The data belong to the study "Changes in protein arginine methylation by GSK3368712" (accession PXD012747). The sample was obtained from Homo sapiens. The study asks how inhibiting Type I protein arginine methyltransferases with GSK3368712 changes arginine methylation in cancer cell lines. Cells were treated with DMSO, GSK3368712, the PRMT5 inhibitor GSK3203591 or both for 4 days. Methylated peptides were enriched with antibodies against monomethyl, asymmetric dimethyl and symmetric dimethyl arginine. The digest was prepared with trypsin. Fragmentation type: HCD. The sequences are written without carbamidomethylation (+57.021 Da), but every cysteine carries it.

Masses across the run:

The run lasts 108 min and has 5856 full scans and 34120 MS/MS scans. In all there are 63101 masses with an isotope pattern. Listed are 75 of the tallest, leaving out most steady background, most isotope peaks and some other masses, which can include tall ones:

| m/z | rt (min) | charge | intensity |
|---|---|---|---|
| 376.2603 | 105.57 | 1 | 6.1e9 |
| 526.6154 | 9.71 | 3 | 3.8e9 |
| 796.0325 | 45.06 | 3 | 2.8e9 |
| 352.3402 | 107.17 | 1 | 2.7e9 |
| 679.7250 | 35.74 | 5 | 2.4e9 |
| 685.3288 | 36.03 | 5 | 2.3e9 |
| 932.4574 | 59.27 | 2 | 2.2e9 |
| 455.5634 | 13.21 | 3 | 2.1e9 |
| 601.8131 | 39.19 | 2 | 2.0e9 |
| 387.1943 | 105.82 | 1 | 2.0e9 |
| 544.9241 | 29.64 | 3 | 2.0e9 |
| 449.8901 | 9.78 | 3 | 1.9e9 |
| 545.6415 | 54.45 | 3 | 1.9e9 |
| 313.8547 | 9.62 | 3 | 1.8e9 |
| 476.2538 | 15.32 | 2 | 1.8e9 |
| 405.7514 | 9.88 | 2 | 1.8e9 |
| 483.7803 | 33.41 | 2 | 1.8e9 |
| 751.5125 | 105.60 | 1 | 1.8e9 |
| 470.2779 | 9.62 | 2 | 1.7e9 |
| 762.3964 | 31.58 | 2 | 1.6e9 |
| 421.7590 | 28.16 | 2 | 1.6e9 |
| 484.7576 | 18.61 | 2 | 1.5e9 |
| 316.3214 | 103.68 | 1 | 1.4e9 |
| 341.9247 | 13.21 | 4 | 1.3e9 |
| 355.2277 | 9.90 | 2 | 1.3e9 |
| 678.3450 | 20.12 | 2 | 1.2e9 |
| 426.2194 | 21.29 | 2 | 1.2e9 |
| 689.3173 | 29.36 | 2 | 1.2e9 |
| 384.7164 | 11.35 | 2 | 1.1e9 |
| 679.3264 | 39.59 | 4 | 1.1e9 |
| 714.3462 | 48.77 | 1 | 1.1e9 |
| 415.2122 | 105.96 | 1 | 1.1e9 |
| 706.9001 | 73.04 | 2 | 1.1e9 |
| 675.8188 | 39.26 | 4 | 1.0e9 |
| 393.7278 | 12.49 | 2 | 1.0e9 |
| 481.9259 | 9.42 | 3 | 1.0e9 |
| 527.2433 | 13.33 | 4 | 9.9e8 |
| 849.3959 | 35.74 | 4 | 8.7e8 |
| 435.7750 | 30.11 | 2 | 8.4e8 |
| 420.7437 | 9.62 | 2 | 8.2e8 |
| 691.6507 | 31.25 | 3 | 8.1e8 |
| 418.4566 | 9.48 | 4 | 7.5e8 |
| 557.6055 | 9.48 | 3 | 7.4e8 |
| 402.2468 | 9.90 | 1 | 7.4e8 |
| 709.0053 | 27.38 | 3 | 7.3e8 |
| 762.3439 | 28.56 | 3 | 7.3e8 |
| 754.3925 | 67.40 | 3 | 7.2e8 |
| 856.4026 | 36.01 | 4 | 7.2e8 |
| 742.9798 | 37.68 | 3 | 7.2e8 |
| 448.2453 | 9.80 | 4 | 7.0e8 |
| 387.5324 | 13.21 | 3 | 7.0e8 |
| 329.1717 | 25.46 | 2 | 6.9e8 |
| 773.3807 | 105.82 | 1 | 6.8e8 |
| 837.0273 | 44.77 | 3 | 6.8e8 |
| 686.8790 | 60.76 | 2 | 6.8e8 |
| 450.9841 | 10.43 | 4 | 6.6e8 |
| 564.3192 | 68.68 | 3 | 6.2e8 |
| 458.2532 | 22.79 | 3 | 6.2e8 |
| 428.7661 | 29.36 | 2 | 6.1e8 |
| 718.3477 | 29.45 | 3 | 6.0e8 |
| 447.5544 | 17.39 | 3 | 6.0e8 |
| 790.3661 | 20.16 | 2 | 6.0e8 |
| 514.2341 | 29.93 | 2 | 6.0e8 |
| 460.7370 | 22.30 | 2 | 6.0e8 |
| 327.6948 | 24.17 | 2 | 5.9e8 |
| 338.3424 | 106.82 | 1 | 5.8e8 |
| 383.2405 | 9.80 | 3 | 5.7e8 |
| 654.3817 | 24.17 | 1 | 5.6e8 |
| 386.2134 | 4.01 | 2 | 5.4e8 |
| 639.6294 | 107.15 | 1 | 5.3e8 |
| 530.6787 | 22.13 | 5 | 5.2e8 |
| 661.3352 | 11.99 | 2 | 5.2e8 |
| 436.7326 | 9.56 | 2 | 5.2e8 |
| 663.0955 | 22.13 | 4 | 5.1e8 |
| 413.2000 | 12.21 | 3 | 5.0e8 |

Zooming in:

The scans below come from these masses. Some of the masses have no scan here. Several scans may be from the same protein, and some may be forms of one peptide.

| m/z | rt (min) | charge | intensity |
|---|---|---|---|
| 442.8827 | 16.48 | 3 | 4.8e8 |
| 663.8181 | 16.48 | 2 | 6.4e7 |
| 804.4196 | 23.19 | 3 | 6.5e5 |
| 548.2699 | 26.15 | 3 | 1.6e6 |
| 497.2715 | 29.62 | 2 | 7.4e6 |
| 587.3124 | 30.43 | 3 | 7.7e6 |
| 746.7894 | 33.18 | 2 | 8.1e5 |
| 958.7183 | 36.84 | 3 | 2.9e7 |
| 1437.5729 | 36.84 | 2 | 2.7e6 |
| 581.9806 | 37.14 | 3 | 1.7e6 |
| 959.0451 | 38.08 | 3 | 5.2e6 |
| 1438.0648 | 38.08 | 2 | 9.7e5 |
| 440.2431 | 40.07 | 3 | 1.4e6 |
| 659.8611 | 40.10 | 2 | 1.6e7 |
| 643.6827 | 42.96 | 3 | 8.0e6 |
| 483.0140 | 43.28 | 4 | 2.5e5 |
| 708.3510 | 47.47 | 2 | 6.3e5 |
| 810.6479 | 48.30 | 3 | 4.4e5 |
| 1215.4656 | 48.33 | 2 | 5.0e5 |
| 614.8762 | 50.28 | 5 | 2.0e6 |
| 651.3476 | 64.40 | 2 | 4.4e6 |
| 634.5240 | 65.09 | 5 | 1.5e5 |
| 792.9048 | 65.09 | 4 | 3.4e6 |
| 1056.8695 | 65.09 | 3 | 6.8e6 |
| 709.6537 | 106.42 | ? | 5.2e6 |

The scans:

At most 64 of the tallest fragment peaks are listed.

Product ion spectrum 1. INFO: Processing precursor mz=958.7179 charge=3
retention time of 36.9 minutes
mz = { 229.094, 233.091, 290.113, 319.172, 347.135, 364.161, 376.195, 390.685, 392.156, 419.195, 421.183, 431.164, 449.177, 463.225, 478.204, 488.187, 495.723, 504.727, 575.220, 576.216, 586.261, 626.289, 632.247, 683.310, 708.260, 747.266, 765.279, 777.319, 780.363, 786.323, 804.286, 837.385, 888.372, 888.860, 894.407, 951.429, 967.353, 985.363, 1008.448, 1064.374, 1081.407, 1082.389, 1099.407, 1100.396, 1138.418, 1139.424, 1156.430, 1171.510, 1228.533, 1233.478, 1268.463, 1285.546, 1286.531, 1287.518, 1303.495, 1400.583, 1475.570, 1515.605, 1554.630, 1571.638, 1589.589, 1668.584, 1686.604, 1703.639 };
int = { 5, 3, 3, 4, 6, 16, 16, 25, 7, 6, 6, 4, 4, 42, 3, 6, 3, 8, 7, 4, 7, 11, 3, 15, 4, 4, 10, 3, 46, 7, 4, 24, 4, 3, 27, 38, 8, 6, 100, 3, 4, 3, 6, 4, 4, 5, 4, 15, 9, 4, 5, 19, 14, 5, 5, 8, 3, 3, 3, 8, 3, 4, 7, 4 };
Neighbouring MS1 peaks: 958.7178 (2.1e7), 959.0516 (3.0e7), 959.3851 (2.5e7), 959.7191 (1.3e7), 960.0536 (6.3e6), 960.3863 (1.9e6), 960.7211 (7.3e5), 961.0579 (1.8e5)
Candidates:
- GGGGYGGSGDGYNGFGNDGGYGGGGPGYSGGSR, probability 0.99
Protein: Heterogeneous nuclear ribonucleoprotein A1 (HNRNPA1, P09651)
Fragment annotation:
- y12, 1008.448
- y8, 780.363
- y5, 463.225
- y11, 951.429
- y10, 894.407
- y8^2, 390.685
- y9, 837.385
- y15, 1285.546
- a5, 364.161
- y4, 376.195
- y13, 1171.510
- y7, 683.310
- y6, 626.289
- b10, 765.279
- y14, 1228.533
- y12^2, 504.727
- y16, 1400.583
- b12-H2O, 967.353
- y18, 1571.638
- b8-H2O, 575.220
- y13^2, 586.261
- y18^2, 786.323
- b5, 392.156
- b20-NH3, 1686.604
- b13, 1099.407
- b7-H2O, 488.187
- b12, 985.363
- y9^2, 419.195
- a6, 421.183
- b15, 1303.495
- b4, 229.094
- b14-H2O M+1, 1139.424
- b10-H2O, 747.266
- b6, 449.177
- b14, 1156.430
- y20^2, 888.372
- b14-H2O, 1138.418
- y3, 319.172
- y28-NH3^2, 1233.478
- b11-H2O, 804.286
- b6-H2O, 431.164
- b20, 1703.639
- b13-NH3, 1082.389
- b18, 1589.589
- y18-NH3, 1554.630
- b9-H2O, 632.247
- y18-H2O^2, 777.319
- y12-H2O^2, 495.723

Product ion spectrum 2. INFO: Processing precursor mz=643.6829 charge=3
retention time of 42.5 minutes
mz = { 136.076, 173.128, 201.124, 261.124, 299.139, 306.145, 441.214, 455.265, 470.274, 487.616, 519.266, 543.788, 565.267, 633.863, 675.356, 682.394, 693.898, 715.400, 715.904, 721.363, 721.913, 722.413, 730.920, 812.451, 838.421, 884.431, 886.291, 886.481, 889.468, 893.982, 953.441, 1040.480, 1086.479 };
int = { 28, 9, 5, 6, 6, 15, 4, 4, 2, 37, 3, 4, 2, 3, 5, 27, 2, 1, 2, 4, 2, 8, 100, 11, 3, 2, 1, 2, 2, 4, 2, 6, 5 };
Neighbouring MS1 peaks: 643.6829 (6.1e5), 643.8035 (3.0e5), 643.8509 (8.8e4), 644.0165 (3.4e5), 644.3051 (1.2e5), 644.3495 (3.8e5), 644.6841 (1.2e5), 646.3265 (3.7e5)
Candidates:
- AAYYPPSQIAQLRPSPR[Methyl], probability 0.60
- AAYYPPSQIAQLR[Methyl]PSPR, probability 0.30
Protein: Polyadenylate-binding protein 1 (PABPC1, P11940)
Fragment annotation for the first candidate:
- y13^2, 730.920
- imm. Y, 136.076
- y12^2, 682.394
- b3, 306.145
- y14^2, 812.451
- y13-NH3^2, 722.413
- int(YP), 261.124
- y15^2, 893.982
- y11^2, 633.863
- y4, 470.274
- y13-H2O^2, 721.913

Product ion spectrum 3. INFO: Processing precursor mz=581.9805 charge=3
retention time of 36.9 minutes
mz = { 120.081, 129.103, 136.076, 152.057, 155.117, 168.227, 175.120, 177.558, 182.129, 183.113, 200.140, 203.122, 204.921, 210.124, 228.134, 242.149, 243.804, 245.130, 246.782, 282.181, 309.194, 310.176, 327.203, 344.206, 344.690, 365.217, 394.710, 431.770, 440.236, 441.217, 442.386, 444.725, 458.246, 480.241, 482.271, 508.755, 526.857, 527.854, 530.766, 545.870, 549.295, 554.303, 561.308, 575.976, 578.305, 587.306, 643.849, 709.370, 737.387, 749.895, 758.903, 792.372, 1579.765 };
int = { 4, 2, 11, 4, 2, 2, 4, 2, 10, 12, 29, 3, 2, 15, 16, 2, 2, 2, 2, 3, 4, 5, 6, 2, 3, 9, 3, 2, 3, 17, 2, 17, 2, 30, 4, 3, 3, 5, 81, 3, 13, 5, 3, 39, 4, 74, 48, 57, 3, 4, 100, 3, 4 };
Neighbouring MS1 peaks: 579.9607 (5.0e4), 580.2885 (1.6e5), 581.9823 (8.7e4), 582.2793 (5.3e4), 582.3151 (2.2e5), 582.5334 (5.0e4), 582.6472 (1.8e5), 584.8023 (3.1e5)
Candidates:
- QVVMLLTAGSGGR[Methyl]GGGGGR, probability 0.90
Protein: ATP-dependent RNA helicase DHX33 (DHX33, Q9H6R0)
Fragment annotation:
- y17^2, 758.903
- y13^2, 530.766
- y14^2, 587.306
- y16^2, 709.370
- y15^2, 643.849
- precursor-H2O^3, 575.976
- y12^2, 480.241
- a2, 200.140
- y11^2, 444.725
- b4-NH3, 441.217
- b2, 228.134
- b2-H2O, 210.124
- b3, 327.203
- b3-NH3, 310.176
- b5-NH3, 554.303
- y17-H2O^2, 749.895
- b3-H2O, 309.194
- y1, 175.120
- y14-H2O^2, 578.305
- b4-H2O, 440.236
- b4, 458.246
- int(ML), 245.130

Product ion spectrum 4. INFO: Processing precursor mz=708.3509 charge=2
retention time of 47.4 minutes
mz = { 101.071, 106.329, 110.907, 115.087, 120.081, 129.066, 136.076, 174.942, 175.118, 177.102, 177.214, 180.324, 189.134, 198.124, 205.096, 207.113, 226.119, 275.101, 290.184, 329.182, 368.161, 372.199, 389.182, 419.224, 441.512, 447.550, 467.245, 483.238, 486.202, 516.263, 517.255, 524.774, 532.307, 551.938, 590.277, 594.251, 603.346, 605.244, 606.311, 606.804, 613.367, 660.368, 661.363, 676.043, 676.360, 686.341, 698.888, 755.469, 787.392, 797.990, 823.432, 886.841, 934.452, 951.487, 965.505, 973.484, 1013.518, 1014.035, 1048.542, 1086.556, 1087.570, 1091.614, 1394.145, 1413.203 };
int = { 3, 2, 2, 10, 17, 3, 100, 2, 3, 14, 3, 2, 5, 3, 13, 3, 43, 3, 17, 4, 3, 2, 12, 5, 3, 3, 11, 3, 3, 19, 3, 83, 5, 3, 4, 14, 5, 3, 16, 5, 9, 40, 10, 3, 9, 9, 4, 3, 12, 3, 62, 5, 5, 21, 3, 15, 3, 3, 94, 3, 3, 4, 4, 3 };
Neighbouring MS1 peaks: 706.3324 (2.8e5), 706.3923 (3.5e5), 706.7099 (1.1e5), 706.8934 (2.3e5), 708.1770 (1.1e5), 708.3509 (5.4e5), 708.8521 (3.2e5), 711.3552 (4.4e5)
Candidates:
- GFYPQYGALETR[Methyl], probability 0.99
Protein: KN motif and ankyrin repeat domain-containing protein 2 (KANK2, Q63ZY3)
Fragment annotation:
- imm. Y, 136.076
- y9, 1048.542
- y9^2, 524.774
- y7, 823.432
- int(PQ), 226.119
- y6, 660.368
- y8, 951.487
- y9-NH3^2, 516.263
- y2, 290.184
- imm. F, 120.081
- y10^2, 606.311
- a2, 177.102
- b2, 205.096
- int(YPQ), 389.182
- y8-H2O^2, 467.245
- y8-NH3, 934.452
- y5, 603.346
- y3, 419.224
- y4, 532.307
- y1, 189.134
- int(PQ-CO), 198.124
- int(GA), 129.066
- imm. Q, 101.071
- b3, 368.161

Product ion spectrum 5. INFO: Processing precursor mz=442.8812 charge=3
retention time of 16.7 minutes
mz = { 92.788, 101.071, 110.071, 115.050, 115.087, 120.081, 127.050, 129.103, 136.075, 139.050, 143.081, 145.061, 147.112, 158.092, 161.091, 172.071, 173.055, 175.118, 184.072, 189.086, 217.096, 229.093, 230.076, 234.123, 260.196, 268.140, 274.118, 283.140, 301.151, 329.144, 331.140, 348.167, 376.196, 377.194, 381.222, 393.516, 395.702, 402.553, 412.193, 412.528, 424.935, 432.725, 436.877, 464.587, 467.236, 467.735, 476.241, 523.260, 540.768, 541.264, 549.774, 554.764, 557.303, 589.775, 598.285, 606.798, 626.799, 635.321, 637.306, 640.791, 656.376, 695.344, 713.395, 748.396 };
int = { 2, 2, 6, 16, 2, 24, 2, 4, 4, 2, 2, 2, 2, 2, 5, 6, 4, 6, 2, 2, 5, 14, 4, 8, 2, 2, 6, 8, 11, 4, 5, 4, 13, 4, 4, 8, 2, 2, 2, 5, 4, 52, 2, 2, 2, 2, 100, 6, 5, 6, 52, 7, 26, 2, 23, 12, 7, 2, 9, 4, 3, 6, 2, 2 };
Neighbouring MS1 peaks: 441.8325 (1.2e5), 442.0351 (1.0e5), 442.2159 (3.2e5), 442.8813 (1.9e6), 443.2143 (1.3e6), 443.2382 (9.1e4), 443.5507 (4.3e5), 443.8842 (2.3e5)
Candidates:
- GGNFSGR[Methyl]GGFGGSR, probability 0.99
Protein: Heterogeneous nuclear ribonucleoprotein A1 (HNRNPA1, P09651) (or a close relative)
Fragment annotation:
- y10^2, 476.241
- y9^2, 432.725
- y11^2, 549.774
- imm. F, 120.081
- y12-NH3^2, 598.285
- b2, 115.050
- b3, 229.093
- y4, 376.196
- y12^2, 606.798
- y7, 637.306
- y13-NH3^2, 626.799
- y1, 175.118
- y5, 523.260
- y11-NH3^2, 541.264
- int(GN), 172.071
- y11-H2O^2, 540.768
- y1-NH3, 158.092
- int(SG), 145.061
- precursor-H2O^3, 436.877
- y10-H2O^2, 467.236
- y8-NH3^2, 395.702
- int(SG-H2O), 127.050

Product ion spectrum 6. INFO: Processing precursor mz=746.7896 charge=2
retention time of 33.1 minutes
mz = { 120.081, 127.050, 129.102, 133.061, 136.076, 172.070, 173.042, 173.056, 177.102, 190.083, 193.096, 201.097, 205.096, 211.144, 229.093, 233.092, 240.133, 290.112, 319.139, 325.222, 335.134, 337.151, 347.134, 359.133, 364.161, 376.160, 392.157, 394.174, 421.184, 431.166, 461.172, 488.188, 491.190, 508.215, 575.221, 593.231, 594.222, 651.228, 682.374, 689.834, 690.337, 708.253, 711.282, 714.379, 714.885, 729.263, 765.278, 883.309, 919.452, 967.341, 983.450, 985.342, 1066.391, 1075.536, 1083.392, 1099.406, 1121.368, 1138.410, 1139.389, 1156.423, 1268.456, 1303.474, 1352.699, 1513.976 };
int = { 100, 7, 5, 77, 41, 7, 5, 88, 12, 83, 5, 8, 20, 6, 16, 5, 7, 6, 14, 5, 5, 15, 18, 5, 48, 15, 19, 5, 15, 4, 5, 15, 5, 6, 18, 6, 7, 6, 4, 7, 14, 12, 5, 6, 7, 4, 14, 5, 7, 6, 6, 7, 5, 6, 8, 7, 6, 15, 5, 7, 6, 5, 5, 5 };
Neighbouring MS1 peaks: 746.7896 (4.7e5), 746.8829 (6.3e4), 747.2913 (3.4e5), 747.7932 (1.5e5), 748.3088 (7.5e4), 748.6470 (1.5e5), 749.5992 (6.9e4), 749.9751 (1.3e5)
Against scan 1, the neutral mass is about 1381.57 Da lighter. The peaks in common include that scan's b4, b5, b10, b13 and b14.
Candidates:
- GGGGYGGSGDGYNGFGN, probability 0.99
Protein: Heterogeneous nuclear ribonucleoprotein A1 (HNRNPA1, P09651) (or a close relative)
Fragment annotation:
- imm. F, 120.081
- y2-NH3, 173.056
- y2, 190.083
- y1, 133.061
- a5, 364.161
- imm. Y, 136.076
- int(GF), 205.096
- b5, 392.157
- b8-H2O, 575.221
- b4, 229.093
- y4-H2O, 376.160
- b7-H2O, 488.188
- y3, 337.151
- b14-H2O, 1138.410
- b10, 765.278
- y3-H2O, 319.139
- int(GF-CO), 177.102
- a4, 201.097
- b14, 1156.423
- b13, 1099.406
- b3, 172.070
- b12-H2O, 967.341
- y5, 508.215
- b8, 593.231
- y7-NH3, 711.282
- y5-NH3, 491.190
- int(GYN), 335.134
- b14-NH3, 1139.389
- y4, 394.174
- b6-H2O, 431.166

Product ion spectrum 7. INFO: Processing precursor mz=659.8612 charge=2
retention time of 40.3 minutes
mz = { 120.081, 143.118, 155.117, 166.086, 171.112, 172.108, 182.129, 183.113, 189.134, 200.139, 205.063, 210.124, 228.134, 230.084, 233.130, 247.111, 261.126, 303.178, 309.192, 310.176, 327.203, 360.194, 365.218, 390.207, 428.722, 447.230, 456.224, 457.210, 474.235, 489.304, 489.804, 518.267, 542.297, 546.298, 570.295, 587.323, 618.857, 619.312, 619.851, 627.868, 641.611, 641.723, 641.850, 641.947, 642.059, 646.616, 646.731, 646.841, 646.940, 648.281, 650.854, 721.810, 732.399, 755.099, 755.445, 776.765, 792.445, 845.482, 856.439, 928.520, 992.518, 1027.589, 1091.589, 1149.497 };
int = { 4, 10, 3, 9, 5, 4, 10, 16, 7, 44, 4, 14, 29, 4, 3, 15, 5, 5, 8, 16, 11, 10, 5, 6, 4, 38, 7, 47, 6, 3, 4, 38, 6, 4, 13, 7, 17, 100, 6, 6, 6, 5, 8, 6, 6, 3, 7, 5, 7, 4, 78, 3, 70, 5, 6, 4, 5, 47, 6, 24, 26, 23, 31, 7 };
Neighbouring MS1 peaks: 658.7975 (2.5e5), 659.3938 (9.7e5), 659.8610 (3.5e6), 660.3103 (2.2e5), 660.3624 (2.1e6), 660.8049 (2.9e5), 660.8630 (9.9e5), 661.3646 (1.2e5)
Against scan 3, the neutral mass is about 425.21 Da lighter. The peaks in common include scan 3's b2 and b3. Moved by the same mass, divided by the ion's charge: that scan's y17^2 to 546.298 (y11^2 here).
Candidates:
- QVVM[Oxidation]LLTAGSGGR[Methyl], probability 0.99
Protein: ATP-dependent RNA helicase DHX33 (DHX33, Q9H6R0)
Fragment annotation:
- y7, 619.312
- precursor-H2O^2, 650.854
- y8, 732.399
- b4-NH3, 457.210
- y9, 845.482
- a2, 200.139
- y5, 447.230
- y6, 518.267
- y11, 1091.589
- b2, 228.134
- y10, 992.518
- y10-CH4SO, 928.520
- y11-CH4SO, 1027.589
- b3-NH3, 310.176
- int(VM[Oxidation]), 247.111
- b2-H2O, 210.124
- b5-NH3, 570.295
- b3, 327.203
- int(VM[Oxidation]L), 360.194
- b3-H2O, 309.192
- b4-H2O, 456.224
- b5, 587.323
- y1, 189.134
- b4, 474.235
- y4, 390.207
- y3, 303.178
- int(M[Oxidation]L), 261.126
- y1-NH3, 172.108
- y11^2, 546.298
- int(M[Oxidation]L-CO), 233.130

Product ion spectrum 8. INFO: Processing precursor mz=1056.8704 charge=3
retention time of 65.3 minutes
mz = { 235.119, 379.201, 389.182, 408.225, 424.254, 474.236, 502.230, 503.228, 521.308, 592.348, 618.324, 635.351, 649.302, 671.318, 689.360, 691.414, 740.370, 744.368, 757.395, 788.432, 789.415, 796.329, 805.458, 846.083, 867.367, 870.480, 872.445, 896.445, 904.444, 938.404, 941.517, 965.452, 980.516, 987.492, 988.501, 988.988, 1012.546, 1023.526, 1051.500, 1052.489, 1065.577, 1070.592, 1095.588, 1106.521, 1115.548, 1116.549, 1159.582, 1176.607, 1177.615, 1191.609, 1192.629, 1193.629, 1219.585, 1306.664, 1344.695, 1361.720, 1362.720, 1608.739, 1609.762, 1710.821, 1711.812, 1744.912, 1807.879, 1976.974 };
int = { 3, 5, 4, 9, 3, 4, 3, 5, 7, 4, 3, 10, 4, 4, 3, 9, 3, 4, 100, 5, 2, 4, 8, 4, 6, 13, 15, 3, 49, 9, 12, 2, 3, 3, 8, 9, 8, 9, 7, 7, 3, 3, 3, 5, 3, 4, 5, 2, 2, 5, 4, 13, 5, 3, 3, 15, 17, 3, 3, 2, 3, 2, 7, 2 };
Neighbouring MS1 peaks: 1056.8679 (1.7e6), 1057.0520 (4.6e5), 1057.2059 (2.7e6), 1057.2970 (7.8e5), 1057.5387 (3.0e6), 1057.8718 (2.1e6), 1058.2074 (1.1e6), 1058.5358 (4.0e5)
Candidates:
- AVPNPVINPYQPAPPSGYFM[Oxidation]AAIPQTQNR[Methyl], probability 0.90
Protein: Polyadenylate-binding protein 1 (PABPC1, P11940)
Fragment annotation:
- y6, 757.395
- y16^2, 904.444
- b13 M+1, 1362.720
- y16-CH4SO^2, 872.445
- b13, 1361.720
- y7, 870.480
- b11, 1193.629
- y8, 941.517
- int(PNPVIN), 635.351
- b7, 691.414
- int(VPNP), 408.225
- b8, 805.458
- y9, 1012.546
- int(PNPVI), 521.308
- y16, 1807.879
- y10, 1159.582
- y6^2, 379.201
- int(NPYQ), 503.228
- b8-NH3, 788.432
- int(PPSGYF), 649.302
- int(PYQ), 389.182
- b10, 1065.577
- y10-CH4SO, 1095.588
- b13-NH3, 1344.695
- y6-NH3, 740.370
- int(PPSGY), 502.230
- y11, 1306.664
- y15 M+1, 1711.812
- int(NPVI), 424.254
- y15, 1710.821
- b11-NH3 M+1, 1177.615
- b11-NH3, 1176.607

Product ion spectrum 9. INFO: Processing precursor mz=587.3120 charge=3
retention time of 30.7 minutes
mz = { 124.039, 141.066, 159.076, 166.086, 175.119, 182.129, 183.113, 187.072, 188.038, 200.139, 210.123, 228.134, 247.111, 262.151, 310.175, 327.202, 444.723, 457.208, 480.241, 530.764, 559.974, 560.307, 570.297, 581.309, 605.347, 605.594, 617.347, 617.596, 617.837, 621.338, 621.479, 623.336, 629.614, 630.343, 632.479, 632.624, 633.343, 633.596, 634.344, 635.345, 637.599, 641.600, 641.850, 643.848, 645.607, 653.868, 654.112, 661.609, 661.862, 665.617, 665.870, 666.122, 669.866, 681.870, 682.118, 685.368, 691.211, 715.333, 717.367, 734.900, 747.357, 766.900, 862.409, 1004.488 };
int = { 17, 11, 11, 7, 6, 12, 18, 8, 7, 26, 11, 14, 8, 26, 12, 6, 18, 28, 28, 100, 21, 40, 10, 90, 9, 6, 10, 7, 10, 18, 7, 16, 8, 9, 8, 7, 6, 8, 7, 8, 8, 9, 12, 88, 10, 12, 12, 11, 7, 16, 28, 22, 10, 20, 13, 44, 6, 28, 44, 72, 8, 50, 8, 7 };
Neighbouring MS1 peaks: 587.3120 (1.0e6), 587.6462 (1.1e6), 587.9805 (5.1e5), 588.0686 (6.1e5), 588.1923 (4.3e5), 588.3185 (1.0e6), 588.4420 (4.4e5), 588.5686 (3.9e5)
Relative to scan 3, the neutral mass is about 15.99 Da heavier. The peaks in common include scan 3's b2, b3, y1, y11^2, y12^2, y13^2 and y15^2. Moved by the same mass, divided by the ion's charge: scan 3's y16^2 to 717.367, y17^2 to 766.900.
Candidates:
- QVVM[Oxidation]LLTAGSGGR[Methyl]GGGGGR, probability 0.90
Protein: ATP-dependent RNA helicase DHX33 (DHX33, Q9H6R0)
Fragment annotation:
- y13^2, 530.764
- precursor-H2O^3, 581.309
- y15^2, 643.848
- y17-CH4SO^2, 734.900
- y17^2, 766.900
- y16^2, 717.367
- y16-CH4SO^2, 685.368
- b4-NH3, 457.208
- y12^2, 480.241
- a2, 200.139
- y11^2, 444.723
- b2, 228.134
- b3-NH3, 310.175
- b13-H2O^2, 641.850
- b2-H2O, 210.123
- b5-NH3, 570.297
- y7, 630.343
- int(VM[Oxidation]), 247.111
- b3, 327.202
- y1, 175.119

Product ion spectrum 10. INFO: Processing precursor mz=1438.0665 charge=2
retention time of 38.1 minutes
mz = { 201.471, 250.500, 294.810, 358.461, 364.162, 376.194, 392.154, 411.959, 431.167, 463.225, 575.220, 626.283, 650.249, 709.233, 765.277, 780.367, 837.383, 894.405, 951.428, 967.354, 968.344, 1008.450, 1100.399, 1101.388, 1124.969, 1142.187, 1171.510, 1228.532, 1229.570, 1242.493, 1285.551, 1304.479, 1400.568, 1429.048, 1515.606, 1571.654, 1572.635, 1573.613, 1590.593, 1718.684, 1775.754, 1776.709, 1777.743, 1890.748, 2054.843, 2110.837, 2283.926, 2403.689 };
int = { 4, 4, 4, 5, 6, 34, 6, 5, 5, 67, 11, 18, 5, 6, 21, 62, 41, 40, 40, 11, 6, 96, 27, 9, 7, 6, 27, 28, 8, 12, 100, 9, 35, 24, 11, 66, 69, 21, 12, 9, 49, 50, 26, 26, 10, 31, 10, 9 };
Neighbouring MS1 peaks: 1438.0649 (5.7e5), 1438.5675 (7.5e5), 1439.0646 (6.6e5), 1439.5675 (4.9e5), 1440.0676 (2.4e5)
Relative to scan 1, this peptide measures about 0.99 Da heavier. The peaks in common include that scan's y10, y11, y12, y13, y14, y15, y16 and y18. Moved by the same mass: scan 1's b13 to 1100.399, b15 to 1304.479, b18 to 1590.593.
Candidates:
- GGGGYGGSGDGYN[Deamidated]GFGNDGGYGGGGPGYSGGSR, probability 0.90
- GGGGYGGSGDGYNGFGN[Deamidated]DGGYGGGGPGYSGGSR, probability 0.10
Protein: Heterogeneous nuclear ribonucleoprotein A1 (HNRNPA1, P09651)
Fragment annotation for the first candidate:
- y15, 1285.551
- y12, 1008.450
- y5, 463.225
- y18, 1571.654
- y8, 780.367
- y20, 1775.754
- y9, 837.383
- y11, 951.428
- y10, 894.405
- y16, 1400.568
- y4, 376.194
- y23, 2110.837
- y14, 1228.532
- y13, 1171.510
- b13, 1100.399
- y21, 1890.748
- precursor-H2O^2, 1429.048
- b10, 765.277
- y6, 626.283
- b18, 1590.593
- y28^2, 1242.493
- b8-H2O, 575.220
- b12-H2O, 967.354
- y19, 1718.684
- b15, 1304.479
- a5, 364.162
- b5, 392.154
- b9, 650.249
- b6-H2O, 431.167

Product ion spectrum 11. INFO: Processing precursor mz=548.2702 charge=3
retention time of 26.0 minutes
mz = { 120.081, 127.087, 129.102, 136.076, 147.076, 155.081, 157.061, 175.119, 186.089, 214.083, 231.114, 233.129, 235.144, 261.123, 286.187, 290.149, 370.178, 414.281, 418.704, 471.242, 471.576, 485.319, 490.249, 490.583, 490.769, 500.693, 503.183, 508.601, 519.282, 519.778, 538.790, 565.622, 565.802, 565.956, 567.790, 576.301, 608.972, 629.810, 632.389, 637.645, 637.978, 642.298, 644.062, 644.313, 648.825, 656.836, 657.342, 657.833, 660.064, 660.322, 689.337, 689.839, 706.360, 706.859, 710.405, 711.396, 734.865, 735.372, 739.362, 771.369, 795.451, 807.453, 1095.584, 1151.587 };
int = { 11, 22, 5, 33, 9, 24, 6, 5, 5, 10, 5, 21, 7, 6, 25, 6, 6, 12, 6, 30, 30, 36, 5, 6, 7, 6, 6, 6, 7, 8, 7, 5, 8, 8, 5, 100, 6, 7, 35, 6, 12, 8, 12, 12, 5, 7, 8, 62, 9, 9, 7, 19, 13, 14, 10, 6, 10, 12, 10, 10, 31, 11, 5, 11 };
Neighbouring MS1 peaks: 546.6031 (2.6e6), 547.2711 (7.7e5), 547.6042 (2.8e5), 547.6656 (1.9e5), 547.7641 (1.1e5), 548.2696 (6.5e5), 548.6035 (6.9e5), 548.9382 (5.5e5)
Candidates:
- SSGPYGGGGQYFAKPR[Methyl], probability 0.75
- SSGPYGGGGQYFAK[Methyl]PR, probability 0.20
Protein: Heterogeneous nuclear ribonucleoprotein A1 (HNRNPA1, P09651)
Fragment annotation for the first candidate:
- y11^2, 576.301
- y12^2, 657.833
- y4, 485.319
- y5, 632.389
- imm. Y, 136.076
- y6, 795.451
- y13^3 M+1, 471.576
- y13^3, 471.242
- y2, 286.187
- int(GP), 155.081
- int(GP-CO), 127.087
- int(PY-CO), 233.129
- y13^2 M+1, 706.859
- y13^2, 706.360
- y14^2 M+1, 735.372
- y3, 414.281
- imm. F, 120.081
- y11, 1151.587
- y14^2, 734.865
- b3-H2O, 214.083
- a2, 147.076
- y8^2, 490.769
- y9^2, 519.282
- b2-H2O, 157.061
- int(PY), 261.123
- y14^3 M+1, 490.583
- y11-NH3^2, 567.790
- y14^3, 490.249
- int(GQ), 186.089

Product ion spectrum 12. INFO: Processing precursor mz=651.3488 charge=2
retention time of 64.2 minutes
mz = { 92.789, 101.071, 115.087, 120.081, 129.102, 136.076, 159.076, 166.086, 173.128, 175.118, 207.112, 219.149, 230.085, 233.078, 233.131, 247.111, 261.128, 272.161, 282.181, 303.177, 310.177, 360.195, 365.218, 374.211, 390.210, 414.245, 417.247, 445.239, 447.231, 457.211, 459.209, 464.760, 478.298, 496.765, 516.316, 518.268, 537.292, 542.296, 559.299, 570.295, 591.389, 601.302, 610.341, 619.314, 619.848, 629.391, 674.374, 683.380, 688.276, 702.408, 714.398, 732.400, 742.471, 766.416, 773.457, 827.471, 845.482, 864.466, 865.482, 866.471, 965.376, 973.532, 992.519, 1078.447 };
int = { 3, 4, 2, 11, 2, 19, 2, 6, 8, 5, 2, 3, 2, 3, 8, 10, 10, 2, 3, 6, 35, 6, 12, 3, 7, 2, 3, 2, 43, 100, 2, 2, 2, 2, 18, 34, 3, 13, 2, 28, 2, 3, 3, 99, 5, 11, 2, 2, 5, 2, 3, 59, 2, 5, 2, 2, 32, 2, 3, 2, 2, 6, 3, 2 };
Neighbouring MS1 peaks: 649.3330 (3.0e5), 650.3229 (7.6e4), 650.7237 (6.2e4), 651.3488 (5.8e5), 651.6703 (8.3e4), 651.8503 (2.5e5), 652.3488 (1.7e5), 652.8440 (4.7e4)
Relative to scan 7, this peptide measures about 17.02 Da lighter. Shared peaks include scan 7's y3, y4, y5, y6, y7, y8, y9 and y10. Shifted by that mass: scan 7's b3 to 310.177, b4 to 457.211, b5 to 570.295.
Candidates:
- [Gln->pyro-Glu]-QVVM[Oxidation]LLTAGSGGR[Methyl], probability 0.99
Protein: ATP-dependent RNA helicase DHX33 (DHX33, Q9H6R0)
Fragment annotation:
- b4, 457.211
- y7, 619.314
- y8, 732.400
- y5, 447.231
- b3, 310.177
- y6, 518.268
- y9, 845.482
- b5, 570.295
- int(VM[Oxidation]), 247.111
- int(M[Oxidation]L), 261.128
- int(M[Oxidation]L-CO), 233.131
- y4, 390.210
- y3, 303.177
- int(VM[Oxidation]L), 360.195
- b7-H2O, 766.416
- imm. Q, 101.071
- int(M[Oxidation]LL), 374.211
- y10, 992.519
- a3, 282.181
- y7-H2O, 601.302
- y11-H2O^2, 537.292
- y9-H2O, 827.471
- b6, 683.380
- y9-H2O^2, 414.245
- y10^2, 496.765

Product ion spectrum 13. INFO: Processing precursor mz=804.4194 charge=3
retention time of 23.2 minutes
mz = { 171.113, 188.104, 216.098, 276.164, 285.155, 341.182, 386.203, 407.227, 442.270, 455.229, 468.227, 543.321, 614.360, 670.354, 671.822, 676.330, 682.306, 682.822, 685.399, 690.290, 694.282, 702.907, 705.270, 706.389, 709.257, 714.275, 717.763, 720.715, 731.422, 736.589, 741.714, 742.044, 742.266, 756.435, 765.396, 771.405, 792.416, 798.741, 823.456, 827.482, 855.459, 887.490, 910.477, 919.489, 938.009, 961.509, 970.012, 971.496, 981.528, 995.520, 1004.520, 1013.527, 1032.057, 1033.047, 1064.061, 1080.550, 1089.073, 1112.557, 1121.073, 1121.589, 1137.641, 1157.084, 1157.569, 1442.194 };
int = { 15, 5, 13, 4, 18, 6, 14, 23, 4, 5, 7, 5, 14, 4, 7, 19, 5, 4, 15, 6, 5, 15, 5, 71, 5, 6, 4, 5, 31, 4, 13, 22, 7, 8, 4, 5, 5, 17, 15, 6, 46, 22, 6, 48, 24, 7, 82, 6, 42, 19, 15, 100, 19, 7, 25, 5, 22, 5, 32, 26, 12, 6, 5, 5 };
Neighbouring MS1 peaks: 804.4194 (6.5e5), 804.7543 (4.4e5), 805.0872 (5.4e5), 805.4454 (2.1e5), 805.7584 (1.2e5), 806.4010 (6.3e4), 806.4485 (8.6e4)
Candidates:
- VANTSTQTM[Oxidation]GPR[Methyl]PAAAAAAATPAVR, probability 0.99
Protein: Polyadenylate-binding protein 1 (PABPC1, P11940)
Fragment annotation:
- y21^2, 1013.527
- y20^2, 970.012
- y19^2, 919.489
- y18^2, 855.459
- y21-CH4SO^2, 981.528
- y23^2, 1121.073
- y16^2, 731.422
- y22^2, 1064.061
- y20-CH4SO^2, 938.009
- y23-CH4SO^2, 1089.073
- y19-CH4SO^2, 887.490
- y22-CH4SO^2, 1032.057
- b3, 285.155
- precursor-NH3^3, 798.741
- y15^2, 702.907
- b2, 171.113
- y7, 685.399
- y21-H2O^2, 1004.520
- y18-CH4SO^2, 823.456
- b4, 386.203
- y6, 614.360
- int(NT), 216.098
- y13, 1137.641
- y8, 756.435
- int(AATP), 341.182
- y19-H2O^2, 910.477
- y23-NH3^2, 1112.557
- b5-H2O, 455.229
- y5, 543.321
- int(NT-CO), 188.104

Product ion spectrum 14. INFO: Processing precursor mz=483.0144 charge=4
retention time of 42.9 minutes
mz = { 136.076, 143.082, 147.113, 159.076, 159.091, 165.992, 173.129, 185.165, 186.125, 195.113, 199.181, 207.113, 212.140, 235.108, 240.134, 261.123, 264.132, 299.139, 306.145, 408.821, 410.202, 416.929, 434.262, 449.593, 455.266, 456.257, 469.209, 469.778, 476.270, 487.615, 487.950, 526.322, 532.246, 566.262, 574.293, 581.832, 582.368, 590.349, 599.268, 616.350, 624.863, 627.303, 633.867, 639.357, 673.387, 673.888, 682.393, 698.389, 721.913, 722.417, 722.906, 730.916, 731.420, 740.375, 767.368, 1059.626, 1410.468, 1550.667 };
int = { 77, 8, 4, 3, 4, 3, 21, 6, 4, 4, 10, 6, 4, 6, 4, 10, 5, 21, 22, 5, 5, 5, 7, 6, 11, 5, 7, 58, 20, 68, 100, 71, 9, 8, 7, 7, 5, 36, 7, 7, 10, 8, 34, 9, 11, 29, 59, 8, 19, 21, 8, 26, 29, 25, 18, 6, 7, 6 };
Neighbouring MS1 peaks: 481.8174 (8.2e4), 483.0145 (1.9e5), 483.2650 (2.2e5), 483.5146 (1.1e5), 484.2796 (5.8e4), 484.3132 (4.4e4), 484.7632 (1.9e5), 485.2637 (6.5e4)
Candidates:
- AAYYPPSQIAQLR[Methyl]PSPR, probability 0.99
Protein: Polyadenylate-binding protein 1 (PABPC1, P11940)
Fragment annotation:
- y13^3 M+1, 487.950
- imm. Y, 136.076
- y9^2, 526.322
- y13^3, 487.615
- y12^2, 682.393
- y8^2, 469.778
- y10^2, 590.349
- y11^2, 633.867
- y13^2 M+1, 731.420
- y12-NH3^2, 673.888
- y13^2, 730.916
- b3, 306.145
- y13-H2O^2 M+1, 722.417
- y13-H2O^2, 721.913
- y12^3, 455.266
- y12-H2O^2, 673.387
- y11-H2O^2, 624.863
- int(YP), 261.123
- b2, 143.082
- b5, 566.262
- y10-NH3^2, 581.832
- y7^2, 434.262
- b4, 469.209
- int(AY), 235.108
- int(AY-CO), 207.113
- y4, 456.257
- int(PPSQ), 410.202
- int(PP), 195.113

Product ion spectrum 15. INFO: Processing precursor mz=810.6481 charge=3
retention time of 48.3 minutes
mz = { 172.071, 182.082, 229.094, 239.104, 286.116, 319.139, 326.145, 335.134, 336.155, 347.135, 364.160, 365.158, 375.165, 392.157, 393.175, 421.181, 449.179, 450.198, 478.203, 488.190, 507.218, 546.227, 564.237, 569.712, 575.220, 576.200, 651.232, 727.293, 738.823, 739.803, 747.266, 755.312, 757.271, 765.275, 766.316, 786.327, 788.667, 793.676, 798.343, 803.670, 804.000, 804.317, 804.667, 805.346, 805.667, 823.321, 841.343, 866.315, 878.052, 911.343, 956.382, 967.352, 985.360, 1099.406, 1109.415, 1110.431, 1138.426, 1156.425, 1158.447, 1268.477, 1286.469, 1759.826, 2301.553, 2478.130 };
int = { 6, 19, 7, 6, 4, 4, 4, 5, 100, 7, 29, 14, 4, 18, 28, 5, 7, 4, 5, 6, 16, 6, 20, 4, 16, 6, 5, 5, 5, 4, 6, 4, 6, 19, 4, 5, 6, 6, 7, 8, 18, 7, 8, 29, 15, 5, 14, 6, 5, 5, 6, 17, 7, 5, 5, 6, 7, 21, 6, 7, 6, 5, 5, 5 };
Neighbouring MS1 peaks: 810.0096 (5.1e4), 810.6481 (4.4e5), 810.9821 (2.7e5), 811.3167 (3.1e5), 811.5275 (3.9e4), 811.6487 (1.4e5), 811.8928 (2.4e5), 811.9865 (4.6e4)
Compared with scan 1, the neutral mass is about 444.21 Da lighter. The peaks in common include that scan's b4, b5, b6, b10, b12, b13 and b14. Moved by the same mass: scan 1's y6 to 182.082 (y1 here), y7 to 239.104 (y2 here), y8 to 336.155 (y3 here), y9 to 393.175 (y4 here), y10 to 450.198 (y5 here).
Candidates:
- GGGGYGGSGDGYNGFGNDGGYGGGGPGY, probability 0.99
Protein: Heterogeneous nuclear ribonucleoprotein A1 (HNRNPA1, P09651)
Fragment annotation:
- y3, 336.155
- a5, 364.160
- y4, 393.175
- b14, 1156.425
- y7, 564.237
- b10, 765.275
- y1, 182.082
- b5, 392.157
- b12-H2O, 967.352
- y6, 507.218
- b8-H2O, 575.220
- y10, 841.343
- b14-H2O, 1138.426
- b6, 449.179
- b4, 229.094
- b12, 985.360
- b3, 172.071
- y2, 239.104
- b15-NH3, 1286.469
- b7-H2O, 488.190
- b10-H2O, 747.266
- y11, 956.382
- b13, 1099.406
- int(GYN), 335.134
- y13-H2O, 1109.415
- y8, 727.293
- a6, 421.181
- int(NGF), 319.139
- y5, 450.198
- y4-H2O, 375.165

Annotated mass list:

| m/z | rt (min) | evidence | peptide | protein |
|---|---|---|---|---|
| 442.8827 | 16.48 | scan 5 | GGNFSGR[Methyl]GGFGGSR | HNRNPA1 (or a close relative) |
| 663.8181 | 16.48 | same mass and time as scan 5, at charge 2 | GGNFSGR[Methyl]GGFGGSR | HNRNPA1 (or a close relative) |
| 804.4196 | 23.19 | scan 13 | VANTSTQTM[Oxidation]GPR[Methyl]PAAAAAAATPAVR | PABPC1 |
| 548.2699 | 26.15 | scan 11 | SSGPYGGGGQYFAKPR[Methyl] (site uncertain) | HNRNPA1 |
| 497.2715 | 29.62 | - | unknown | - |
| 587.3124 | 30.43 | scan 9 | QVVM[Oxidation]LLTAGSGGR[Methyl]GGGGGR | DHX33 |
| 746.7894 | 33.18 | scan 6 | GGGGYGGSGDGYNGFGN | HNRNPA1 (or a close relative) |
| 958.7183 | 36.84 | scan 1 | GGGGYGGSGDGYNGFGNDGGYGGGGPGYSGGSR | HNRNPA1 |
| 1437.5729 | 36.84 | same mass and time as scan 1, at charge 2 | GGGGYGGSGDGYNGFGNDGGYGGGGPGYSGGSR | HNRNPA1 |
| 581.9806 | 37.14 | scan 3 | QVVMLLTAGSGGR[Methyl]GGGGGR | DHX33 |
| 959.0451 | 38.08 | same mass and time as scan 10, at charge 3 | GGGGYGGSGDGYN[Deamidated]GFGNDGGYGGGGPGYSGGSR (site uncertain) | HNRNPA1 |
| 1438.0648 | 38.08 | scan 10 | GGGGYGGSGDGYN[Deamidated]GFGNDGGYGGGGPGYSGGSR (site uncertain) | HNRNPA1 |
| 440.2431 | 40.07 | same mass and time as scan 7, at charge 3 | QVVM[Oxidation]LLTAGSGGR[Methyl] | DHX33 |
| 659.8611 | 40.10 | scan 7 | QVVM[Oxidation]LLTAGSGGR[Methyl] | DHX33 |
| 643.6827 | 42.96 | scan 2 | AAYYPPSQIAQLRPSPR[Methyl] (site uncertain) | PABPC1 |
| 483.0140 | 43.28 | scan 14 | AAYYPPSQIAQLR[Methyl]PSPR | PABPC1 |
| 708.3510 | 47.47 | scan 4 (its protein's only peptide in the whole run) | GFYPQYGALETR[Methyl] | KANK2 (rests on one peptide) |
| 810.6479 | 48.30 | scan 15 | GGGGYGGSGDGYNGFGNDGGYGGGGPGY | HNRNPA1 |
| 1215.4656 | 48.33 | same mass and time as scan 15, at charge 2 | GGGGYGGSGDGYNGFGNDGGYGGGGPGY | HNRNPA1 |
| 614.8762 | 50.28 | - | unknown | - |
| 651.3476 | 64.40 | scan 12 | [Gln->pyro-Glu]-QVVM[Oxidation]LLTAGSGGR[Methyl] | DHX33 |
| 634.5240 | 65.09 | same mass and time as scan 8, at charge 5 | AVPNPVINPYQPAPPSGYFM[Oxidation]AAIPQTQNR[Methyl] | PABPC1 |
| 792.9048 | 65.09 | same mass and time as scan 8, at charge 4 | AVPNPVINPYQPAPPSGYFM[Oxidation]AAIPQTQNR[Methyl] | PABPC1 |
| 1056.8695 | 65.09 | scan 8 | AVPNPVINPYQPAPPSGYFM[Oxidation]AAIPQTQNR[Methyl] | PABPC1 |
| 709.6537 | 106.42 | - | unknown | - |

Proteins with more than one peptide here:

- Scans 1, 5, 6, 10, 11 and 15: 5 peptides of Heterogeneous nuclear ribonucleoprotein A1 (HNRNPA1, P09651). These scans cover residues 219-265 and 337-352 of its 372 residues. 2 of the peptides could also come from a close relative.
- Scans 2, 8, 13 and 14: 3 peptides of Polyadenylate-binding protein 1 (PABPC1, P11940). These scans cover residues 391-436 and 482-506 of its 636 residues.
- Scans 3, 7, 9 and 12: 2 peptides of ATP-dependent RNA helicase DHX33 (DHX33, Q9H6R0). These scans cover residues 31-49 of its 707 residues.